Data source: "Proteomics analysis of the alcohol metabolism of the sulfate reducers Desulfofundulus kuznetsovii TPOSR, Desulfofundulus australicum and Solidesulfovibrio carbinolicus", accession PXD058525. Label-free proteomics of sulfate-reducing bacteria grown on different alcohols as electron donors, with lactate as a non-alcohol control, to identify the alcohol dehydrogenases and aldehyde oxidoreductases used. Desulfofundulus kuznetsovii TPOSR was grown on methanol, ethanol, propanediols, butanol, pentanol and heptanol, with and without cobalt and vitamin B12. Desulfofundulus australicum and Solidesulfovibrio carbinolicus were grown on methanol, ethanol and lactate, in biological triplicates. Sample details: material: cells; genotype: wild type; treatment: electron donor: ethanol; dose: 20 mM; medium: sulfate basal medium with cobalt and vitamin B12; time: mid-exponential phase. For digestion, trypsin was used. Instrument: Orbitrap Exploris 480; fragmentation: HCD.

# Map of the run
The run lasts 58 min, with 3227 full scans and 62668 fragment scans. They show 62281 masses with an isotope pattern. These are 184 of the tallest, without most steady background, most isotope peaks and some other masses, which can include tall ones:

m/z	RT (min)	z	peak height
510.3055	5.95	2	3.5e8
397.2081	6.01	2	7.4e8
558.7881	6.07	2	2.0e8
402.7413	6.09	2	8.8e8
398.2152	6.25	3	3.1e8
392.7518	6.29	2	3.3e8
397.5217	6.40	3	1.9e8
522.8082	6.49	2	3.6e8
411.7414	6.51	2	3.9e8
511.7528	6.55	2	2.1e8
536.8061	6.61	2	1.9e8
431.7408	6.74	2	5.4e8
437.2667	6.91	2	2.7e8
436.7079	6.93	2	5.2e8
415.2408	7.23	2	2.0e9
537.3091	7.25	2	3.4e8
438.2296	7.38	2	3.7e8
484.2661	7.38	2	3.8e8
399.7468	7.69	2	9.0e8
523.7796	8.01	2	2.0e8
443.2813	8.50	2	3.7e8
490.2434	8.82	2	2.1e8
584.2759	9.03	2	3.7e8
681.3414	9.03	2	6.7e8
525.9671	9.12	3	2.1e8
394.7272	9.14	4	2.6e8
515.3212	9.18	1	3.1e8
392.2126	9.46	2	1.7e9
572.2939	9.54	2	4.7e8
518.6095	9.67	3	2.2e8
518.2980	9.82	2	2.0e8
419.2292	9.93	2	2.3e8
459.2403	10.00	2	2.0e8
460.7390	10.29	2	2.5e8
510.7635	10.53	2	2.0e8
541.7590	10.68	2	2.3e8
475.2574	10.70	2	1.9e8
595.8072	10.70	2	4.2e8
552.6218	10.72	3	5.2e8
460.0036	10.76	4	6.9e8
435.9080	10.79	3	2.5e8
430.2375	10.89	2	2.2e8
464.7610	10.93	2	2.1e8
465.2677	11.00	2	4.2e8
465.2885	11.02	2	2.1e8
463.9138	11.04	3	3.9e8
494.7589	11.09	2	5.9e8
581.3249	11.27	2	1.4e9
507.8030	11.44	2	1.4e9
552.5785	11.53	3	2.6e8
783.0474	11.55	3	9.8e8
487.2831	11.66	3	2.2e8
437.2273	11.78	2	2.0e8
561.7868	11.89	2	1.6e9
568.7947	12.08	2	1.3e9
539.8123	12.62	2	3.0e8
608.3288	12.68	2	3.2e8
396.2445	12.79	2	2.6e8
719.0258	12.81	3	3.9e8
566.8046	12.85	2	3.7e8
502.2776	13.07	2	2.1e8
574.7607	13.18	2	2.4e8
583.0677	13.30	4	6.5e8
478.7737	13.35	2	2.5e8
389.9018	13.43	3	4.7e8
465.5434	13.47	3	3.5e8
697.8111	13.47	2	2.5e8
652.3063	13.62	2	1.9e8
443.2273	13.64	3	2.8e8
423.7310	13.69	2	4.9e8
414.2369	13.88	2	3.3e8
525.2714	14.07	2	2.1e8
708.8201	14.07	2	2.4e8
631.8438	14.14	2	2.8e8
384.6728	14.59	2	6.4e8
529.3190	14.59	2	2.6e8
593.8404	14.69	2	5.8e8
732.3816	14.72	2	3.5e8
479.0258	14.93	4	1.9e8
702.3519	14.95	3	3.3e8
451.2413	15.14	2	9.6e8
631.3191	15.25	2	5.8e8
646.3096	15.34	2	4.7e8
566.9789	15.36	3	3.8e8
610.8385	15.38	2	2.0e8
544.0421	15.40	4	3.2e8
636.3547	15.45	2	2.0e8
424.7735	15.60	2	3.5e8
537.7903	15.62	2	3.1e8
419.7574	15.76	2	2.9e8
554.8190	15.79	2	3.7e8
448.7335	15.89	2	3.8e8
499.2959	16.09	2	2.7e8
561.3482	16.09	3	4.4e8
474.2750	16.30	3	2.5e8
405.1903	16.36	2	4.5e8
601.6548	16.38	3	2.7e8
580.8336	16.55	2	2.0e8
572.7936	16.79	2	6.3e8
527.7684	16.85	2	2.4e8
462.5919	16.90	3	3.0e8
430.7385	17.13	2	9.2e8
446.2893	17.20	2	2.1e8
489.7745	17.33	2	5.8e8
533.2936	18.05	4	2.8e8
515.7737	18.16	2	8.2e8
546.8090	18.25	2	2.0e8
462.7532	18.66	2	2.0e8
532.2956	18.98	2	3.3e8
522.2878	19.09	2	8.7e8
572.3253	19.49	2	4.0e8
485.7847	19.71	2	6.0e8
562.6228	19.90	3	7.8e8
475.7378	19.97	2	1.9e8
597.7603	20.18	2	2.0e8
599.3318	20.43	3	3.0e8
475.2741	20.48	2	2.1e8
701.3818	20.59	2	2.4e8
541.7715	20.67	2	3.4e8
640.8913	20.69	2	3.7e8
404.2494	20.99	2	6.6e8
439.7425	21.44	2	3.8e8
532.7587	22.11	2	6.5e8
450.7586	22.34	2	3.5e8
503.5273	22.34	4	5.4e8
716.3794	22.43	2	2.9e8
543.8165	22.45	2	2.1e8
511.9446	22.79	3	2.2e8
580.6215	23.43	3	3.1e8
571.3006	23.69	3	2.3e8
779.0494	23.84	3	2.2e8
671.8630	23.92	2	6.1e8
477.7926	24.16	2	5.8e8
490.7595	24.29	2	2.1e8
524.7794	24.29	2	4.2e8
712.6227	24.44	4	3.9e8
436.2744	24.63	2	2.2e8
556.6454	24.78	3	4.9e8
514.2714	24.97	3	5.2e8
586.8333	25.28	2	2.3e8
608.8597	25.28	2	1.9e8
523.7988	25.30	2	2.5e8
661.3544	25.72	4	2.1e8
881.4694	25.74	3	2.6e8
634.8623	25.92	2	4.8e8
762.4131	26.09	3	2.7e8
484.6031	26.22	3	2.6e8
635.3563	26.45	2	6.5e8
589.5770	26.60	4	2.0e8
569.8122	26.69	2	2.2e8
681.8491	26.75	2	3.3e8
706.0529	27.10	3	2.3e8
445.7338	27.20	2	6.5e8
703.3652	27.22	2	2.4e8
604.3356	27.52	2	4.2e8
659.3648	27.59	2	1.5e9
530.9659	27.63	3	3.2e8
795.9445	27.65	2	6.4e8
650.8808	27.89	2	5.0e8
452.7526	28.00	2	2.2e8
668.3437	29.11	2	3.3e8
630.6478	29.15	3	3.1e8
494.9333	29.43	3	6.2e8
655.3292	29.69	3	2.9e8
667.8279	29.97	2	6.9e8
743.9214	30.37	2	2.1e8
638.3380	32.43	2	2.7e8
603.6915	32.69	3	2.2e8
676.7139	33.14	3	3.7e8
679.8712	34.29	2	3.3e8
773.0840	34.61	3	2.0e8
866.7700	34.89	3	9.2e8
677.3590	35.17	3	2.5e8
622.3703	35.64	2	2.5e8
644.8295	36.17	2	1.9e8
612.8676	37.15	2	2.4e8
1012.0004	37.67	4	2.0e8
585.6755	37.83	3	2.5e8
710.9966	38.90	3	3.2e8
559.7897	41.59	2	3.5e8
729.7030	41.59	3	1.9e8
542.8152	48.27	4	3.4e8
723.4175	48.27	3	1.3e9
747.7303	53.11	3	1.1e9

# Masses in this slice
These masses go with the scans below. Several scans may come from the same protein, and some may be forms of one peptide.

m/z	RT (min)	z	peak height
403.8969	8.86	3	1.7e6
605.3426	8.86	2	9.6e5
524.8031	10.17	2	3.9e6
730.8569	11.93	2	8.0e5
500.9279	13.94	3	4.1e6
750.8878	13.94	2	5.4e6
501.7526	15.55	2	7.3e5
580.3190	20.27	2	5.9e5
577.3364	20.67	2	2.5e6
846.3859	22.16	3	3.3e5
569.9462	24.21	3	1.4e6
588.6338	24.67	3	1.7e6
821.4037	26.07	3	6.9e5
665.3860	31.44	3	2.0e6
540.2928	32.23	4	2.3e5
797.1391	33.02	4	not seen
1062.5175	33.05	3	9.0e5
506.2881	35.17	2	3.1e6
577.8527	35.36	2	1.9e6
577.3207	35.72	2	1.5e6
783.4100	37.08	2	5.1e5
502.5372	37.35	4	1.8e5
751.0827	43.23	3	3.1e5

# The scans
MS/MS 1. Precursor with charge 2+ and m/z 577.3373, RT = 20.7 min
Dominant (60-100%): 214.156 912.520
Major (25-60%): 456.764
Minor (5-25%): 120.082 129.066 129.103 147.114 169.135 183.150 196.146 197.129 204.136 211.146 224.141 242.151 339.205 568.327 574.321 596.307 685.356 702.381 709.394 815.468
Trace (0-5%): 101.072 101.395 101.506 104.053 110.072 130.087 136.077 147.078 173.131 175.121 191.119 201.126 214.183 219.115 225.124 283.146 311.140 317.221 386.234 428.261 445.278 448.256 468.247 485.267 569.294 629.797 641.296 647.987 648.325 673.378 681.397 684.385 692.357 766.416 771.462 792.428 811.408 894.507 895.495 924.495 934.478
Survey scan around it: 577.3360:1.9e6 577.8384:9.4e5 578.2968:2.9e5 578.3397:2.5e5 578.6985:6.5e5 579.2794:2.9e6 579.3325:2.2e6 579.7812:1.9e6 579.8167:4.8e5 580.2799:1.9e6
Candidate: QIPLQEQLGK
Reliability: high, 99%
Not ruled out: n/a
Protein: Fumarate reductase iron-sulfur subunit (frdB, A0A4P6HL12, Solidesulfovibrio carbinolicus)
Fragment ions: [(912.52, "y8"), (214.16, "a2"), (456.76, "y8++"), (702.38, "y6"), (242.15, "b2"), (224.14, "b2-H2O"), (815.47, "y7"), (574.32, "y5"), (183.15, "internal IP-CO"), (596.31, "internal PLQEQ"), (129.10, "y1-H2O"), (568.33, "prec-H2O++"), (709.39, "b6"), (685.36, "y6-NH3"), (204.14, "y2"), (339.21, "b3"), (211.15, "internal IP"), (147.11, "y1"), (101.07, "a1"), (895.50, "y8-NH3"), (445.28, "y4"), (317.22, "y3"), (468.25, "internal PLQE"), (681.40, "a6"), (894.51, "y8-H2O"), (225.12, "b2-NH3"), (130.09, "y1-NH3")]

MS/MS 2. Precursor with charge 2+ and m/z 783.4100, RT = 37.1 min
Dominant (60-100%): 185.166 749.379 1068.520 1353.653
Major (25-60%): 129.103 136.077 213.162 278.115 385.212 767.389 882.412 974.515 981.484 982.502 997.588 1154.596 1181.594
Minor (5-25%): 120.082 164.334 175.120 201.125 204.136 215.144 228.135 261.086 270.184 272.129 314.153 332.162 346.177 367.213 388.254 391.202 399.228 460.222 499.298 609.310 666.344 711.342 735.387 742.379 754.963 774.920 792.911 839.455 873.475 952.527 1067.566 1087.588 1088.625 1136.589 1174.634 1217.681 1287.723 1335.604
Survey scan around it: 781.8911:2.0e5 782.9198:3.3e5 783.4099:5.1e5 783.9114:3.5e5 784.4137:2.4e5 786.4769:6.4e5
Candidate: LVGDLSVDTGTWFR
Reliability: high, 99%
Not ruled out: n/a
Protein: Fumarate reductase iron-sulfur subunit (frdB, A0A4P6HL12, Solidesulfovibrio carbinolicus)
Fragment ions: [(1068.52, "y9"), (1353.65, "y12"), (749.38, "y6-H2O"), (185.17, "a2"), (882.41, "y7"), (767.39, "y6"), (385.21, "b4"), (213.16, "b2"), (1181.59, "y10"), (981.48, "y8"), (175.12, "y1"), (666.34, "y5"), (272.13, "internal VGD"), (120.08, "imm F"), (201.13, "internal LS"), (270.18, "b3")]
Probable co-eluting peptide: YNLSLTGDDVVALGK [z=2] - y2 204.14, b2 278.12, b3 391.20, y9 873.48, y12 1174.63, y13 1287.72

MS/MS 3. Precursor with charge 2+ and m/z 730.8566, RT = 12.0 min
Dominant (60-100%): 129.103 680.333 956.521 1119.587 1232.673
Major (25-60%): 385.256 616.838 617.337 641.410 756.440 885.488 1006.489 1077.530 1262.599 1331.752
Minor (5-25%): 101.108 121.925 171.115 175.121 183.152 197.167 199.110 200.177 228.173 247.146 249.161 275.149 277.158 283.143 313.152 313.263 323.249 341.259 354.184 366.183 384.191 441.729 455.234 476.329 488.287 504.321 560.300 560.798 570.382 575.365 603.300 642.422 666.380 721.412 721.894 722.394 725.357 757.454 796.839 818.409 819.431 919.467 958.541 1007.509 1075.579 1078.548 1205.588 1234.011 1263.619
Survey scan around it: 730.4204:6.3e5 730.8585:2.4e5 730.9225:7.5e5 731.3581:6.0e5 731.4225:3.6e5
Candidate: TPGGAASTSQDALER
Reliability: high, 99%
Not ruled out: n/a
Protein: DNA polymerase I (polA, A0A4P6HPB9, Solidesulfovibrio carbinolicus)
Fragment ions: [(680.33, "y14++"), (1006.49, "y9"), (1077.53, "y10"), (1262.60, "y13"), (175.12, "y1"), (919.47, "y8"), (818.41, "y7"), (171.12, "a2"), (1205.59, "y12"), (199.11, "b2"), (488.29, "y4"), (384.19, "b5"), (366.18, "b5-H2O"), (283.14, "internal PGGA"), (603.30, "y12++"), (313.15, "b4"), (455.23, "b6")]

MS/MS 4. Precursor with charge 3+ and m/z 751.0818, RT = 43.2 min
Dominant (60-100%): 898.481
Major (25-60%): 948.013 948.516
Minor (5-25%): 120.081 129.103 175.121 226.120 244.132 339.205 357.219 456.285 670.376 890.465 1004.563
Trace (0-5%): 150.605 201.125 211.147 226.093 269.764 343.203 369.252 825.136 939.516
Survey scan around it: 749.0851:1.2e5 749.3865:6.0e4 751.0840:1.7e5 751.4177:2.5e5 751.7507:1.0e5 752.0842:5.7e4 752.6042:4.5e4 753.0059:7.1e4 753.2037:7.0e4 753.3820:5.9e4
Candidate: DKIVPLMDELFIYRELTR
Reliability: fairly high, 90%
Not ruled out: n/a
Protein: DNA polymerase I (polA, A0A4P6HPB9, Solidesulfovibrio carbinolicus)
Fragment ions: [(898.48, "y14++"), (948.52, "y15++ isotope"), (948.01, "y15++"), (1004.56, "y16++"), (357.22, "b3"), (226.12, "b2-H2O"), (244.13, "b2"), (339.21, "b3-H2O"), (456.29, "b4"), (670.38, "y10++"), (120.08, "imm F"), (175.12, "y1"), (211.15, "internal PL")]

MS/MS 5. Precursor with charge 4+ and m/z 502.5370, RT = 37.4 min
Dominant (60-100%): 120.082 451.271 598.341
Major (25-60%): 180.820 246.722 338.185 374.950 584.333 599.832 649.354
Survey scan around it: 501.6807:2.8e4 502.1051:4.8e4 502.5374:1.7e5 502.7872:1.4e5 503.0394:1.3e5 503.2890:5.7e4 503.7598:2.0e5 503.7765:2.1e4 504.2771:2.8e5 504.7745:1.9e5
Candidate: VRDKIVPLMDELFIYR
Reliability: fairly high, 90%
Not ruled out: n/a
Protein: DNA polymerase I (polA, A0A4P6HPB9, Solidesulfovibrio carbinolicus)
Fragment ions: [(598.34, "y4"), (120.08, "imm F"), (451.27, "y3"), (584.33, "b10++"), (338.19, "y2")]

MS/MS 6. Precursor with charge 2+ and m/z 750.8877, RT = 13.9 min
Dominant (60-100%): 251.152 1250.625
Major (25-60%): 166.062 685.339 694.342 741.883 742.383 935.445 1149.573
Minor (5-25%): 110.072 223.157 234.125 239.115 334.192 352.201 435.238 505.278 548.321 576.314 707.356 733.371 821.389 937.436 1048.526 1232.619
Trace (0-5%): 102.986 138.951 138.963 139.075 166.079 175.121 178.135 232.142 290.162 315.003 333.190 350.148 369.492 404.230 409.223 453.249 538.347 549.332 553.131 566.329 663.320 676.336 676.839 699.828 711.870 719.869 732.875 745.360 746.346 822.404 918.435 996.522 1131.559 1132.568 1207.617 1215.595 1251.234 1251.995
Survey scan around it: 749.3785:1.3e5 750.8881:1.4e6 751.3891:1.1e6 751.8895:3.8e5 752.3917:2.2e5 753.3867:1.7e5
Candidate: IHTTLNNMATATGR
Reliability: high, 99%
Not ruled out: n/a
Protein: DNA polymerase I (polA, A0A4P6HPB9, Solidesulfovibrio carbinolicus)
Fragment ions: [(251.15, "b2"), (1250.63, "y12"), (742.38, "prec-NH3++"), (1149.57, "y11"), (741.88, "prec-H2O++"), (694.34, "y13++"), (935.45, "y9"), (685.34, "y13-H2O++"), (1048.53, "y10"), (352.20, "b3"), (110.07, "imm H"), (1232.62, "y12-H2O"), (223.16, "a2"), (239.12, "internal HT"), (821.39, "y8"), (334.19, "b3-H2O"), (707.36, "y7"), (505.28, "y5"), (435.24, "b4-H2O"), (576.31, "y6"), (548.32, "b5-H2O"), (566.33, "b5"), (453.25, "b4"), (404.23, "y4"), (333.19, "y3"), (175.12, "y1"), (232.14, "y2"), (1131.56, "y11-H2O")]

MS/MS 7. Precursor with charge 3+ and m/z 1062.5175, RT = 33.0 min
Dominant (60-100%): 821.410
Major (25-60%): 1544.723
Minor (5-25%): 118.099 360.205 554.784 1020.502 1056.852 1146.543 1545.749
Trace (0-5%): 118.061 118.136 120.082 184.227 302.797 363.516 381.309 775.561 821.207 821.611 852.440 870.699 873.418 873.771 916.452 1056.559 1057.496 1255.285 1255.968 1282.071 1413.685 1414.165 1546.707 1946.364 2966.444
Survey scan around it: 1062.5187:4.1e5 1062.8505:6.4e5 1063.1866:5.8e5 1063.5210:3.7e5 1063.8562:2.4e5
Candidate: AYAFDRLRDSLFADPSVDTEGVSPTDNAR
Reliability: low, 60%
Not ruled out: n/a
Protein: DNA polymerase I (polA, A0A4P6HPB9, Solidesulfovibrio carbinolicus), if the peptide is right
Fragment ions: [(821.41, "b14++"), (1544.72, "y15"), (554.78, "b9++"), (1020.50, "b18++"), (1146.54, "y11"), (1056.85, "prec-NH3+++"), (360.21, "y3"), (1413.69, "b26++"), (916.45, "y9"), (120.08, "imm F")]

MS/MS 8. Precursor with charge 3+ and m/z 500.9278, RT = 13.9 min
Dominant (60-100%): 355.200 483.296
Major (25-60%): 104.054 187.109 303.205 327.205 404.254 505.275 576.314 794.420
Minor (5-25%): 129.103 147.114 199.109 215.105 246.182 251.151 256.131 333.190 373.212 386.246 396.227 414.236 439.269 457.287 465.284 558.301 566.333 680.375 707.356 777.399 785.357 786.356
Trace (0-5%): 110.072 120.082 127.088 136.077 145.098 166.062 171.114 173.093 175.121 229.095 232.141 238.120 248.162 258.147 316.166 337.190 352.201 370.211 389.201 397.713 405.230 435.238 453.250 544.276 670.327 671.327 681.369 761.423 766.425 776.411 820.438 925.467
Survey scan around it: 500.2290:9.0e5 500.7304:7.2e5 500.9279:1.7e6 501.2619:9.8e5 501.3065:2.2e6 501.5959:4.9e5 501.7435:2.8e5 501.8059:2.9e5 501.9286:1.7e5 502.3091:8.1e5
Same neutral mass as scan 6, at another charge and at about the same time. Shared peaks include scan 6's b4, b5, y1, y2, y3, y5, y6 and y7.
Candidate: IHTTLNNMATATGR
Reliability: high, 99%
Not ruled out: n/a
Protein: DNA polymerase I (polA, A0A4P6HPB9, Solidesulfovibrio carbinolicus)
Fragment ions: [(576.31, "y6"), (505.28, "y5"), (794.42, "b7"), (104.05, "imm M"), (558.30, "y6-H2O"), (680.38, "b6"), (333.19, "y3"), (251.15, "b2"), (777.40, "b7-NH3"), (707.36, "y7"), (566.33, "b5"), (397.71, "b7++"), (453.25, "b4"), (389.20, "b7-NH3++"), (776.41, "b7-H2O"), (110.07, "imm H"), (175.12, "y1"), (766.43, "a7"), (352.20, "b3"), (316.17, "y3-NH3"), (925.47, "b8"), (435.24, "b4-H2O"), (232.14, "y2")]

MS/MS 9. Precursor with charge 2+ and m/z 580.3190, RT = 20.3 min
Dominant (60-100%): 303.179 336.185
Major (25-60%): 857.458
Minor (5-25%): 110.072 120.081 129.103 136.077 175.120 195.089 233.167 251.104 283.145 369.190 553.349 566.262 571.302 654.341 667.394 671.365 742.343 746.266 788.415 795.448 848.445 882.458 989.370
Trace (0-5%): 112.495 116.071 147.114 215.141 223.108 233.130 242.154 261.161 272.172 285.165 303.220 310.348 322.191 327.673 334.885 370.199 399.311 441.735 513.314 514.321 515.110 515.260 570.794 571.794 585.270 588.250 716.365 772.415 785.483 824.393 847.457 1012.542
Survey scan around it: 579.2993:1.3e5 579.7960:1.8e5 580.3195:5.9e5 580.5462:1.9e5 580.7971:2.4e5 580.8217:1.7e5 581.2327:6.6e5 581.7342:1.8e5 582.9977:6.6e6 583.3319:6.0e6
Candidate: FILDPRDQR
Reliability: medium, 65%
Not ruled out: n/a
Protein: Fumarate reductase iron-sulfur subunit (frdB, A0A4P6HL12, Solidesulfovibrio carbinolicus), if the peptide is right
Fragment ions: [(336.19, "y5++"), (303.18, "y2"), (857.46, "b7"), (369.19, "internal DPR"), (120.08, "imm F"), (175.12, "y1"), (233.17, "a2"), (671.37, "y5"), (882.46, "y7-NH3"), (654.34, "y5-NH3"), (327.67, "y5-NH3++"), (261.16, "b2")]

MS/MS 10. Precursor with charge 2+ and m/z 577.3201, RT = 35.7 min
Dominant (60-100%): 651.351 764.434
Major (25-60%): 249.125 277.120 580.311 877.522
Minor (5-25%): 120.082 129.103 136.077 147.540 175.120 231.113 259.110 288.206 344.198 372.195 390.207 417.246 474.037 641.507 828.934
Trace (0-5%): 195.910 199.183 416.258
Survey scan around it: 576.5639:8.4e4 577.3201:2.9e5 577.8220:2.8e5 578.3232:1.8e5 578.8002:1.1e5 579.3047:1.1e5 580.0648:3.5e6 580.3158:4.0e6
Candidate: EFLLAYELR
Reliability: high, 99%
Not ruled out: n/a
Protein: DNA polymerase I (polA, A0A4P6HPB9, Solidesulfovibrio carbinolicus)
Fragment ions: [(651.35, "y5"), (764.43, "y6"), (877.52, "y7"), (249.13, "a2"), (580.31, "y4"), (277.12, "b2"), (372.20, "b3-H2O"), (288.21, "y2"), (390.21, "b3"), (120.08, "imm F"), (175.12, "y1"), (259.11, "b2-H2O"), (136.08, "imm Y"), (417.25, "y3")]

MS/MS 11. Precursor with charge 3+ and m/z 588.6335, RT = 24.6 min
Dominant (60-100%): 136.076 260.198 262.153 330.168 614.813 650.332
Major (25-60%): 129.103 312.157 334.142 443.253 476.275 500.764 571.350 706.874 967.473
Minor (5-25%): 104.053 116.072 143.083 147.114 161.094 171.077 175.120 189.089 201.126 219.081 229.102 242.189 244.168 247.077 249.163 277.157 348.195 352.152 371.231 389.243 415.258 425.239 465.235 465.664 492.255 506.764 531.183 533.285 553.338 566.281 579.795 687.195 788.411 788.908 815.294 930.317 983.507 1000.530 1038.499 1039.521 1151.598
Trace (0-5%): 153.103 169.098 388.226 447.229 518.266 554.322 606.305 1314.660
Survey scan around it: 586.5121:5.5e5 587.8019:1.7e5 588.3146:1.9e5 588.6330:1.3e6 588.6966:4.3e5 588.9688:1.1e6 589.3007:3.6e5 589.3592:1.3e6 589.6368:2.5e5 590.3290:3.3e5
Candidate: STYLAPMPALADRDSR
Reliability: high, 99%
Not ruled out: n/a
Protein: DNA polymerase I (polA, A0A4P6HPB9, Solidesulfovibrio carbinolicus)
Fragment ions: [(614.81, "y11++"), (650.33, "y12++"), (136.08, "imm Y"), (262.15, "y2"), (706.87, "y13++"), (334.14, "b3-H2O"), (500.76, "y9++"), (788.91, "y14++ isotope"), (788.41, "y14++"), (277.16, "internal YL"), (249.16, "internal YL-CO"), (171.08, "b2-H2O"), (352.15, "b3"), (175.12, "y1"), (161.09, "a2"), (983.51, "y9-NH3"), (189.09, "b2"), (533.29, "y4"), (492.26, "y9-NH3++"), (1000.53, "y9"), (104.05, "imm M"), (465.24, "b4"), (566.28, "y10++"), (229.10, "internal PM"), (348.20, "internal YLA"), (169.10, "internal AP"), (606.31, "y11-NH3++"), (447.23, "b4-H2O"), (518.27, "b5-H2O")]

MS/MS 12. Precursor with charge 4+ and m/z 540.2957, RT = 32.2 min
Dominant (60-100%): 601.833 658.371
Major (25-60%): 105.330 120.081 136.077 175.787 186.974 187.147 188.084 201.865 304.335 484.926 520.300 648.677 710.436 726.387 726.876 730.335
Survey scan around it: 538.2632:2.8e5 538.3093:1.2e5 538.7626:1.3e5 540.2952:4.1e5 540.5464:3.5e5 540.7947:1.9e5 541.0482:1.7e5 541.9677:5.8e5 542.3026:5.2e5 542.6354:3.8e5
Candidate: SSQQLGEILYTDLGLKAHGK
Reliability: fairly high, 90%
Not ruled out: n/a
Protein: DNA polymerase I (polA, A0A4P6HPB9, Solidesulfovibrio carbinolicus)
Fragment ions: [(601.83, "y11++"), (658.37, "y12++"), (520.30, "y10++"), (710.44, "y7"), (730.34, "b7"), (136.08, "imm Y")]

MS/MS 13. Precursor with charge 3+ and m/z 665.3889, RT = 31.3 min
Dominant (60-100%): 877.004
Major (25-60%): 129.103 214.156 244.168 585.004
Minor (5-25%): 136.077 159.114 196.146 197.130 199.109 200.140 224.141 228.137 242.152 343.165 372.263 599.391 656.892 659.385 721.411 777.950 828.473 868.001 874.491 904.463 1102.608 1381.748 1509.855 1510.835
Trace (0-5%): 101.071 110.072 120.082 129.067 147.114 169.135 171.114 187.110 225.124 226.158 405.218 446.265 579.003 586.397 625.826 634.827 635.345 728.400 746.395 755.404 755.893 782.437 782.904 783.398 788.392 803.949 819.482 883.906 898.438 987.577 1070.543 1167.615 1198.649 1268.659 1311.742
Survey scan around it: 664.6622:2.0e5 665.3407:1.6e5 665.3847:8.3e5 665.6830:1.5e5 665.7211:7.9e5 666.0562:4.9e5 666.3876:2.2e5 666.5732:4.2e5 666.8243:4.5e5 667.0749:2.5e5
Candidate: QLPTLEAVRDGLDTIKPK
Reliability: high, 99%
Not ruled out: n/a
Protein: DNA polymerase I (polA, A0A4P6HPB9, Solidesulfovibrio carbinolicus)
Fragment ions: [(877.00, "y16++"), (214.16, "a2"), (585.00, "y16+++"), (129.10, "y1-H2O"), (244.17, "y2"), (659.39, "prec-H2O+++"), (828.47, "y15++"), (721.41, "y13++"), (242.15, "b2"), (777.95, "y14++"), (224.14, "b2-H2O"), (656.89, "y12++"), (868.00, "y16-H2O++"), (372.26, "y3"), (199.11, "internal PT"), (171.11, "internal AV"), (586.40, "y5"), (226.16, "y2-H2O"), (147.11, "y1"), (755.40, "b14++"), (225.12, "b2-NH3"), (746.40, "b14-H2O++"), (101.07, "a1")]

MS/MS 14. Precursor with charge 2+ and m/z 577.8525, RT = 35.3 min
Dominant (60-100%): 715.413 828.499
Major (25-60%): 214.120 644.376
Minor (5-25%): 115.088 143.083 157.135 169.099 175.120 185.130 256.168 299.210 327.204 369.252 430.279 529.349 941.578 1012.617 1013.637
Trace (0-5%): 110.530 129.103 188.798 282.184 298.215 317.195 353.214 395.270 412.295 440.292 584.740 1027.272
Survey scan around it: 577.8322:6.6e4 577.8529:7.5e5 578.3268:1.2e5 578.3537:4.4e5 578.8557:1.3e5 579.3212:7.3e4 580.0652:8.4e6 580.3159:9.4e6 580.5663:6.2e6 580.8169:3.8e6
Candidate: AAALLADVLAAR
Reliability: high, 99%
Not ruled out: n/a
Protein: DNA polymerase I (polA, A0A4P6HPB9, Solidesulfovibrio carbinolicus)
Fragment ions: [(715.41, "y7"), (828.50, "y8"), (214.12, "b3"), (644.38, "y6"), (529.35, "y5"), (327.20, "b4"), (143.08, "b2"), (299.21, "a4"), (941.58, "y9"), (1012.62, "y10"), (115.09, "a2"), (157.14, "internal AL-CO"), (185.13, "internal AL"), (430.28, "y4"), (175.12, "y1"), (256.17, "internal AAL"), (369.25, "internal AALL"), (412.30, "a5"), (298.22, "internal ALL"), (440.29, "b5"), (317.20, "y3")]

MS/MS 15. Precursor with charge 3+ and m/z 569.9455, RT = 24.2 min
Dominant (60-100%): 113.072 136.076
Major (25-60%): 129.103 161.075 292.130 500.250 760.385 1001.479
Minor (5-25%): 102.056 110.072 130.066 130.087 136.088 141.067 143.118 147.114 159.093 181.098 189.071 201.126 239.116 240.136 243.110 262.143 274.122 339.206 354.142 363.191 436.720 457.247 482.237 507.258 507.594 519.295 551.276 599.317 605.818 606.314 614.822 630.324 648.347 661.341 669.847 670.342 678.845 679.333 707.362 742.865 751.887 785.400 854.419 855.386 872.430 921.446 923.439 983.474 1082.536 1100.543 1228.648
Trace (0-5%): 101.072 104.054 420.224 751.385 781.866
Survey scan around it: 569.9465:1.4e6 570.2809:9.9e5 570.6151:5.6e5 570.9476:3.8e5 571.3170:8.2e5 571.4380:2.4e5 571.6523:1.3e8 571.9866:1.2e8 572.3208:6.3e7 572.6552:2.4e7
Candidate: GMYQKVESWVHTDK
Reliability: high, 99%
Not ruled out: n/a
Protein: Fumarate reductase iron-sulfur subunit (frdB, A0A4P6HL12, Solidesulfovibrio carbinolicus)
Fragment ions: [(136.08, "imm Y"), (161.08, "a2"), (500.25, "y4"), (129.10, "y1-H2O"), (760.39, "y12++"), (1001.48, "y8"), (292.13, "internal YQ"), (614.82, "y10++"), (670.34, "y11-NH3++"), (159.09, "imm W"), (1100.54, "y9"), (599.32, "y5"), (363.19, "y3"), (872.43, "y7"), (189.07, "b2"), (482.24, "y4-H2O"), (110.07, "imm H"), (1228.65, "y10"), (507.59, "y12+++ isotope"), (785.40, "y6"), (507.26, "y12+++"), (519.30, "internal YQKV"), (147.11, "y1"), (669.85, "y11-H2O++"), (678.85, "y11++"), (239.12, "internal HT"), (1082.54, "y9-H2O"), (707.36, "b6"), (923.44, "b8"), (606.31, "y10-NH3++"), (751.89, "y12-H2O++ isotope"), (983.47, "y8-H2O"), (354.14, "internal HTD"), (605.82, "y10-H2O++"), (262.14, "y2"), (274.12, "internal SW"), (102.06, "imm E"), (130.09, "y1-NH3"), (854.42, "y7-H2O"), (436.72, "y7++"), (420.22, "internal YQK"), (101.07, "imm Q"), (104.05, "imm M"), (751.39, "y12-H2O++")]

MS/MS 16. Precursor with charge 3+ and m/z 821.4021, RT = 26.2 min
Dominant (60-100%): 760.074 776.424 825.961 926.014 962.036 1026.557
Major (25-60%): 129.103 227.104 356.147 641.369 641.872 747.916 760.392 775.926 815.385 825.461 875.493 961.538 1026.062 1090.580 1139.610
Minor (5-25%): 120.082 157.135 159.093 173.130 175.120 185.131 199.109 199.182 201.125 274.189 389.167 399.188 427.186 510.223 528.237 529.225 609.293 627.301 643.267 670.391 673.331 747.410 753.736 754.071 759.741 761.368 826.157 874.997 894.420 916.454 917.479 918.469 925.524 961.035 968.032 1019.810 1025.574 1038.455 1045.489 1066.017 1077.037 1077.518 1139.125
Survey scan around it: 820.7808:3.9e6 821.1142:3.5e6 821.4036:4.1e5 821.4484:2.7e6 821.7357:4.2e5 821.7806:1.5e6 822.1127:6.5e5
Candidate: LRDSLFADPSVDTEGVSPTDNAR
Reliability: low, 60%
Not ruled out: n/a
Protein: DNA polymerase I (polA, A0A4P6HPB9, Solidesulfovibrio carbinolicus), if the peptide is right
Fragment ions: [(918.47, "b8"), (916.45, "y9"), (673.33, "y6"), (175.12, "y1"), (1045.49, "y10"), (120.08, "imm F")]

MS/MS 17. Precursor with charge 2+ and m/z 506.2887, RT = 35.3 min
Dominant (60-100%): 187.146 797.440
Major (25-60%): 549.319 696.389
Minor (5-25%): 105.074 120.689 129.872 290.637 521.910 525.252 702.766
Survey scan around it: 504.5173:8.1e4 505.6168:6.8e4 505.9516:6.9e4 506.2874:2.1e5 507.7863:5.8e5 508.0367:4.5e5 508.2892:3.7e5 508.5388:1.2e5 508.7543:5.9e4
Candidate: TLTFNIFR
Reliability: fairly high, 90%
Not ruled out: n/a
Protein: Fumarate reductase iron-sulfur subunit (frdB, A0A4P6HL12, Solidesulfovibrio carbinolicus)
Fragment ions: [(187.15, "a2"), (797.44, "y6"), (696.39, "y5"), (549.32, "y4")]

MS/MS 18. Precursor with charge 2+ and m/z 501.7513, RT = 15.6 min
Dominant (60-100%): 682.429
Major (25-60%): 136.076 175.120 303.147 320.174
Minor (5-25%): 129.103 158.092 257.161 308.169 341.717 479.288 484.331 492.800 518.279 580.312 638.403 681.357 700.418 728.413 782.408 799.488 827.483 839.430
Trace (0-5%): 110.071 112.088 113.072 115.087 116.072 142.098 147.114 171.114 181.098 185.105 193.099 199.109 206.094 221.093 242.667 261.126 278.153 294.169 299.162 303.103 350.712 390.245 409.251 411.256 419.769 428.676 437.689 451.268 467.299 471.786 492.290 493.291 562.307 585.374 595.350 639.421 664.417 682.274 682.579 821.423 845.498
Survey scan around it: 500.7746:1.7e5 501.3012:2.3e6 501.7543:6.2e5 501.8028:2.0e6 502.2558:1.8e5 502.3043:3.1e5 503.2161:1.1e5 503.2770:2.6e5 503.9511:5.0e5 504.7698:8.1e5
Candidate: YGTTEYIR
Reliability: high, 99%
Not ruled out: n/a
Protein: Phosphohydrolase (C3Y92_09725, A0A4P6HRK0, Solidesulfovibrio carbinolicus)
Fragment ions: [(175.12, "y1"), (136.08, "imm Y"), (839.43, "y7"), (681.36, "y5"), (782.41, "y6"), (580.31, "y4"), (158.09, "y1-NH3"), (451.27, "y3"), (821.42, "y7-H2O"), (112.09, "imm R-NH3"), (221.09, "b2"), (562.31, "y4-H2O"), (193.10, "a2")]

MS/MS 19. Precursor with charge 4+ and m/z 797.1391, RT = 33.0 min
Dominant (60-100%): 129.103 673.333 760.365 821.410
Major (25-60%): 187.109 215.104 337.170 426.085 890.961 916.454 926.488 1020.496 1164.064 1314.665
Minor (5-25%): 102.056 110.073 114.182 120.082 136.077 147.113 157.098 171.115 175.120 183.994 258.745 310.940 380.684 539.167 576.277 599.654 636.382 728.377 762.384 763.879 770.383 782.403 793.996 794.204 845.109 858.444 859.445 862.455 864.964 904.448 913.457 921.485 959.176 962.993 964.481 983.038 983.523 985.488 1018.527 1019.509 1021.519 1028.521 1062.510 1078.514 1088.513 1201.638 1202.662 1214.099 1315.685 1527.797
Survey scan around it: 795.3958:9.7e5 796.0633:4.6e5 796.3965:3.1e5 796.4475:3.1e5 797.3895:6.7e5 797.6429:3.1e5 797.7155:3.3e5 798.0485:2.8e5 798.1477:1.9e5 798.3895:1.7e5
Candidate: AYAFDRLRDSLFADPSVDTEGVSPTDNAR
Reliability: fairly high, 90%
Not ruled out: n/a
Protein: DNA polymerase I (polA, A0A4P6HPB9, Solidesulfovibrio carbinolicus)
Fragment ions: [(821.41, "b14++"), (760.37, "y7"), (673.33, "y6"), (916.45, "y9"), (1164.06, "b21++"), (1020.50, "b18++"), (337.17, "y6++"), (1088.51, "y21-NH3++"), (913.46, "b16++"), (904.45, "b25+++"), (136.08, "imm Y"), (962.99, "b17++"), (102.06, "imm E"), (1062.51, "b19-NH3++"), (576.28, "y5"), (120.08, "imm F"), (380.68, "y7++"), (859.45, "y8"), (728.38, "b12++"), (175.12, "y1")]

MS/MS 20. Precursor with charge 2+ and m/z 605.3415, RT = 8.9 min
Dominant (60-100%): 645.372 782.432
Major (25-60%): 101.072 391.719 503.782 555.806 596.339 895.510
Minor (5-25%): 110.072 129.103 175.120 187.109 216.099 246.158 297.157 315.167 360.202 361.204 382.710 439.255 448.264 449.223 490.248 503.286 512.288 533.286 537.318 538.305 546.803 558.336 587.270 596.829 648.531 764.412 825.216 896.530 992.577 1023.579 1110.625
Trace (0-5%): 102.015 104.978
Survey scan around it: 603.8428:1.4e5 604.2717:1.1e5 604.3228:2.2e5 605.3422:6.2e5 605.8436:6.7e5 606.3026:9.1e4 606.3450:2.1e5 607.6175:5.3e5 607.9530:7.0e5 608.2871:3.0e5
Candidate: VSQLHSQALAR
Reliability: high, 99%
Not ruled out: n/a
Protein: RNA polymerase sigma factor (C3Y92_11520, A0A4P6HLF1, Solidesulfovibrio carbinolicus)
Fragment ions: [(782.43, "y7"), (645.37, "y6"), (555.81, "y10++"), (391.72, "y7++"), (596.34, "prec-H2O++"), (895.51, "y8"), (101.07, "imm Q"), (503.78, "y9-NH3++"), (297.16, "b3-H2O"), (596.83, "prec-NH3++"), (315.17, "b3"), (110.07, "imm H"), (175.12, "y1"), (216.10, "internal SQ"), (546.80, "y10-H2O++"), (503.29, "y9-H2O++"), (512.29, "y9++"), (1023.58, "y9"), (558.34, "y5"), (382.71, "y7-H2O++"), (1110.63, "y10"), (187.11, "b2"), (448.26, "y8++"), (439.26, "y8-H2O++"), (764.41, "y7-H2O"), (246.16, "y2")]

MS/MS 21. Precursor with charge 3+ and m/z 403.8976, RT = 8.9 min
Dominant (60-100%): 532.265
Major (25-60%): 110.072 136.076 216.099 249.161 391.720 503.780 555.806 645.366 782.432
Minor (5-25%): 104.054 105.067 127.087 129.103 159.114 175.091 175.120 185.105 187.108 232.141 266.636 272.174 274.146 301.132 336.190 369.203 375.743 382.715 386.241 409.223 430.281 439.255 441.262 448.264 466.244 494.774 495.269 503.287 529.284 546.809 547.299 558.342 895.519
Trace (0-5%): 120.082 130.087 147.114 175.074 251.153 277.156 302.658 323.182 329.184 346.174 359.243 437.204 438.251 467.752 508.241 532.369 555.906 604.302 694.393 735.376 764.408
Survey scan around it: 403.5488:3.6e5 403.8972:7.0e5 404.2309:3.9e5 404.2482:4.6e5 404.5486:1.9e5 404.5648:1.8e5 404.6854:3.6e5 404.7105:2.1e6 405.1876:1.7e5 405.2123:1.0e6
Same neutral mass as scan 20, in a different charge state and at about the same time. Shared peaks include that scan's y1, y5, y6, y7, y7++, y8, y8++ and y10++.
Candidate: VSQLHSQALAR
Reliability: high, 99%
Not ruled out: n/a
Protein: RNA polymerase sigma factor (C3Y92_11520, A0A4P6HLF1, Solidesulfovibrio carbinolicus)
Fragment ions: [(645.37, "y6"), (555.81, "y10++"), (503.78, "y9-NH3++"), (782.43, "y7"), (391.72, "y7++"), (110.07, "imm H"), (216.10, "internal SQ"), (175.12, "y1"), (547.30, "b5-H2O"), (895.52, "y8"), (448.26, "y8++"), (159.11, "a2"), (430.28, "y4"), (503.29, "y9-H2O++"), (558.34, "y5"), (382.72, "y7-H2O++"), (546.81, "y10-H2O++"), (187.11, "b2"), (466.24, "internal SQLH"), (439.26, "y8-H2O++"), (251.15, "internal LH"), (359.24, "y3"), (329.18, "internal SQL"), (764.41, "y7-H2O")]

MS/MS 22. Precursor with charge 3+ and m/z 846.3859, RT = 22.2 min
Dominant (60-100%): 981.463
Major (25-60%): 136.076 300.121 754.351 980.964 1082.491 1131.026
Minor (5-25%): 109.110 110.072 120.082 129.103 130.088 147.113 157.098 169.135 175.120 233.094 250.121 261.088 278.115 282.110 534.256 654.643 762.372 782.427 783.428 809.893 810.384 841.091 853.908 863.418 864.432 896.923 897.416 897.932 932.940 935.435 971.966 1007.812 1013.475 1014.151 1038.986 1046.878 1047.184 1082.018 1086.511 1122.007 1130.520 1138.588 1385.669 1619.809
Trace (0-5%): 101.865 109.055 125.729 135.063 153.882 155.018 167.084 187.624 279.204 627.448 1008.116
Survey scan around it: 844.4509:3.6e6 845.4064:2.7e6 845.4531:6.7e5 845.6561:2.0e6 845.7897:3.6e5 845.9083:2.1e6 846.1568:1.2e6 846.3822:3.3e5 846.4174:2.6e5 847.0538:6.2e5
Candidate: YNPSDPASSPHMDKFTLDETER
Reliability: fairly high, 90%
Not ruled out: n/a
Protein: Fumarate reductase iron-sulfur subunit (frdB, A0A4P6HL12, Solidesulfovibrio carbinolicus)
Fragment ions: [(980.96, "y17++"), (136.08, "imm Y"), (300.12, "internal PSD"), (278.12, "b2"), (120.08, "imm F"), (809.89, "y13++"), (1130.52, "y20++"), (261.09, "b2-NH3"), (175.12, "y1"), (1138.59, "y9"), (250.12, "a2"), (282.11, "internal PSD-H2O"), (534.26, "y4"), (110.07, "imm H"), (1122.01, "y20-NH3++"), (971.97, "y17-H2O++"), (762.37, "y6"), (896.92, "y15++"), (863.42, "y7")]

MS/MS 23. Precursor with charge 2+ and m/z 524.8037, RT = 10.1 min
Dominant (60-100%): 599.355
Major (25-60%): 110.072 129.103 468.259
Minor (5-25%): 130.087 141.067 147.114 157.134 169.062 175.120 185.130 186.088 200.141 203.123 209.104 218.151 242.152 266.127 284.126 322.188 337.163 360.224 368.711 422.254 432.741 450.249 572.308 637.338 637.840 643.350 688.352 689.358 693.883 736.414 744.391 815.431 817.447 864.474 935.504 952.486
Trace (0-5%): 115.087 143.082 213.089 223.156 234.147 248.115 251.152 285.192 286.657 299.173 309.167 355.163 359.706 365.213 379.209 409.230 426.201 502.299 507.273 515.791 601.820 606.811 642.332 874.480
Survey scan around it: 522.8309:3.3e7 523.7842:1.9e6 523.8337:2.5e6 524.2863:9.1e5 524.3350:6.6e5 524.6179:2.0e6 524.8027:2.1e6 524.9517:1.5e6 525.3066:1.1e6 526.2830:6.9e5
Candidate: LAGAHPLVDR
Reliability: high, 99%
Not ruled out: n/a
Protein: DNA polymerase I (polA, A0A4P6HPB9, Solidesulfovibrio carbinolicus)
Fragment ions: [(599.36, "y5"), (110.07, "imm H"), (468.26, "y9++"), (368.71, "y6++"), (422.25, "a5"), (736.41, "y6"), (864.47, "y8"), (175.12, "y1"), (432.74, "y8++"), (450.25, "b5"), (157.13, "a2"), (242.15, "b3"), (209.10, "internal AH"), (935.50, "y9"), (185.13, "b2"), (337.16, "internal AGAH"), (266.13, "internal GAH"), (502.30, "y4"), (515.79, "prec-H2O++"), (359.71, "y6-H2O++"), (874.48, "b9")]
Probable co-eluting peptide: ANIAHLHATAPDAAAK [z=3] - y1 147.11, b2 186.09, y2 218.15, b3 299.17, y4 360.22, b5 507.27, y6 572.31, y8 744.39, y9 815.43, y10 952.49

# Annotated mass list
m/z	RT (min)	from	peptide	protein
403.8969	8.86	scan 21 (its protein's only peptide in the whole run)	VSQLHSQALAR	RNA polymerase sigma factor (A0A4P6HLF1) (rests on one peptide)
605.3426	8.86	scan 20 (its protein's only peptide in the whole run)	VSQLHSQALAR	RNA polymerase sigma factor (A0A4P6HLF1) (rests on one peptide)
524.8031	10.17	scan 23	LAGAHPLVDR	polA
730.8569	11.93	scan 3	TPGGAASTSQDALER	polA
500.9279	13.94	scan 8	IHTTLNNMATATGR	polA
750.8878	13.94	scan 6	IHTTLNNMATATGR	polA
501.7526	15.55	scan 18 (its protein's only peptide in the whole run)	YGTTEYIR	Phosphohydrolase (A0A4P6HRK0) (rests on one peptide)
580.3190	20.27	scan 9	FILDPRDQR (uncertain)	frdB, if the peptide is right
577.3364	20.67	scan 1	QIPLQEQLGK	frdB
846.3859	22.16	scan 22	YNPSDPASSPHMDKFTLDETER	frdB
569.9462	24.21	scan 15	GMYQKVESWVHTDK	frdB
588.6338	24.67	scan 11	STYLAPMPALADRDSR	polA
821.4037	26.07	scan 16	LRDSLFADPSVDTEGVSPTDNAR (uncertain)	polA, if the peptide is right
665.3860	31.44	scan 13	QLPTLEAVRDGLDTIKPK	polA
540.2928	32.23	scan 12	SSQQLGEILYTDLGLKAHGK	polA
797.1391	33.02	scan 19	AYAFDRLRDSLFADPSVDTEGVSPTDNAR	polA
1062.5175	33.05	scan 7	AYAFDRLRDSLFADPSVDTEGVSPTDNAR (uncertain)	polA, if the peptide is right
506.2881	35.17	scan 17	TLTFNIFR	frdB
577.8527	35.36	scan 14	AAALLADVLAAR	polA
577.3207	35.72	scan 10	EFLLAYELR	polA
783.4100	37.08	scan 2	LVGDLSVDTGTWFR	frdB
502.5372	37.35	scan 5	VRDKIVPLMDELFIYR	polA
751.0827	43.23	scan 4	DKIVPLMDELFIYRELTR	polA

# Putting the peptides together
- Scans 1, 2, 15, 17 and 22: 5 peptides of Fumarate reductase iron-sulfur subunit (frdB, A0A4P6HL12, Solidesulfovibrio carbinolicus). These scans cover residues 4-33, 98-125 and 220-229 of its 251 residues. Scan 9 may belong here too.
- Scans 3, 4, 5, 6, 8, 10, 11, 12, 13, 14, 19 and 23: 11 peptides of DNA polymerase I (polA, A0A4P6HPB9, Solidesulfovibrio carbinolicus). These scans cover residues 213-250, 276-284, 437-477, 543-587 and 599-628 of its 888 residues. Scans 7 and 16 may belong here too.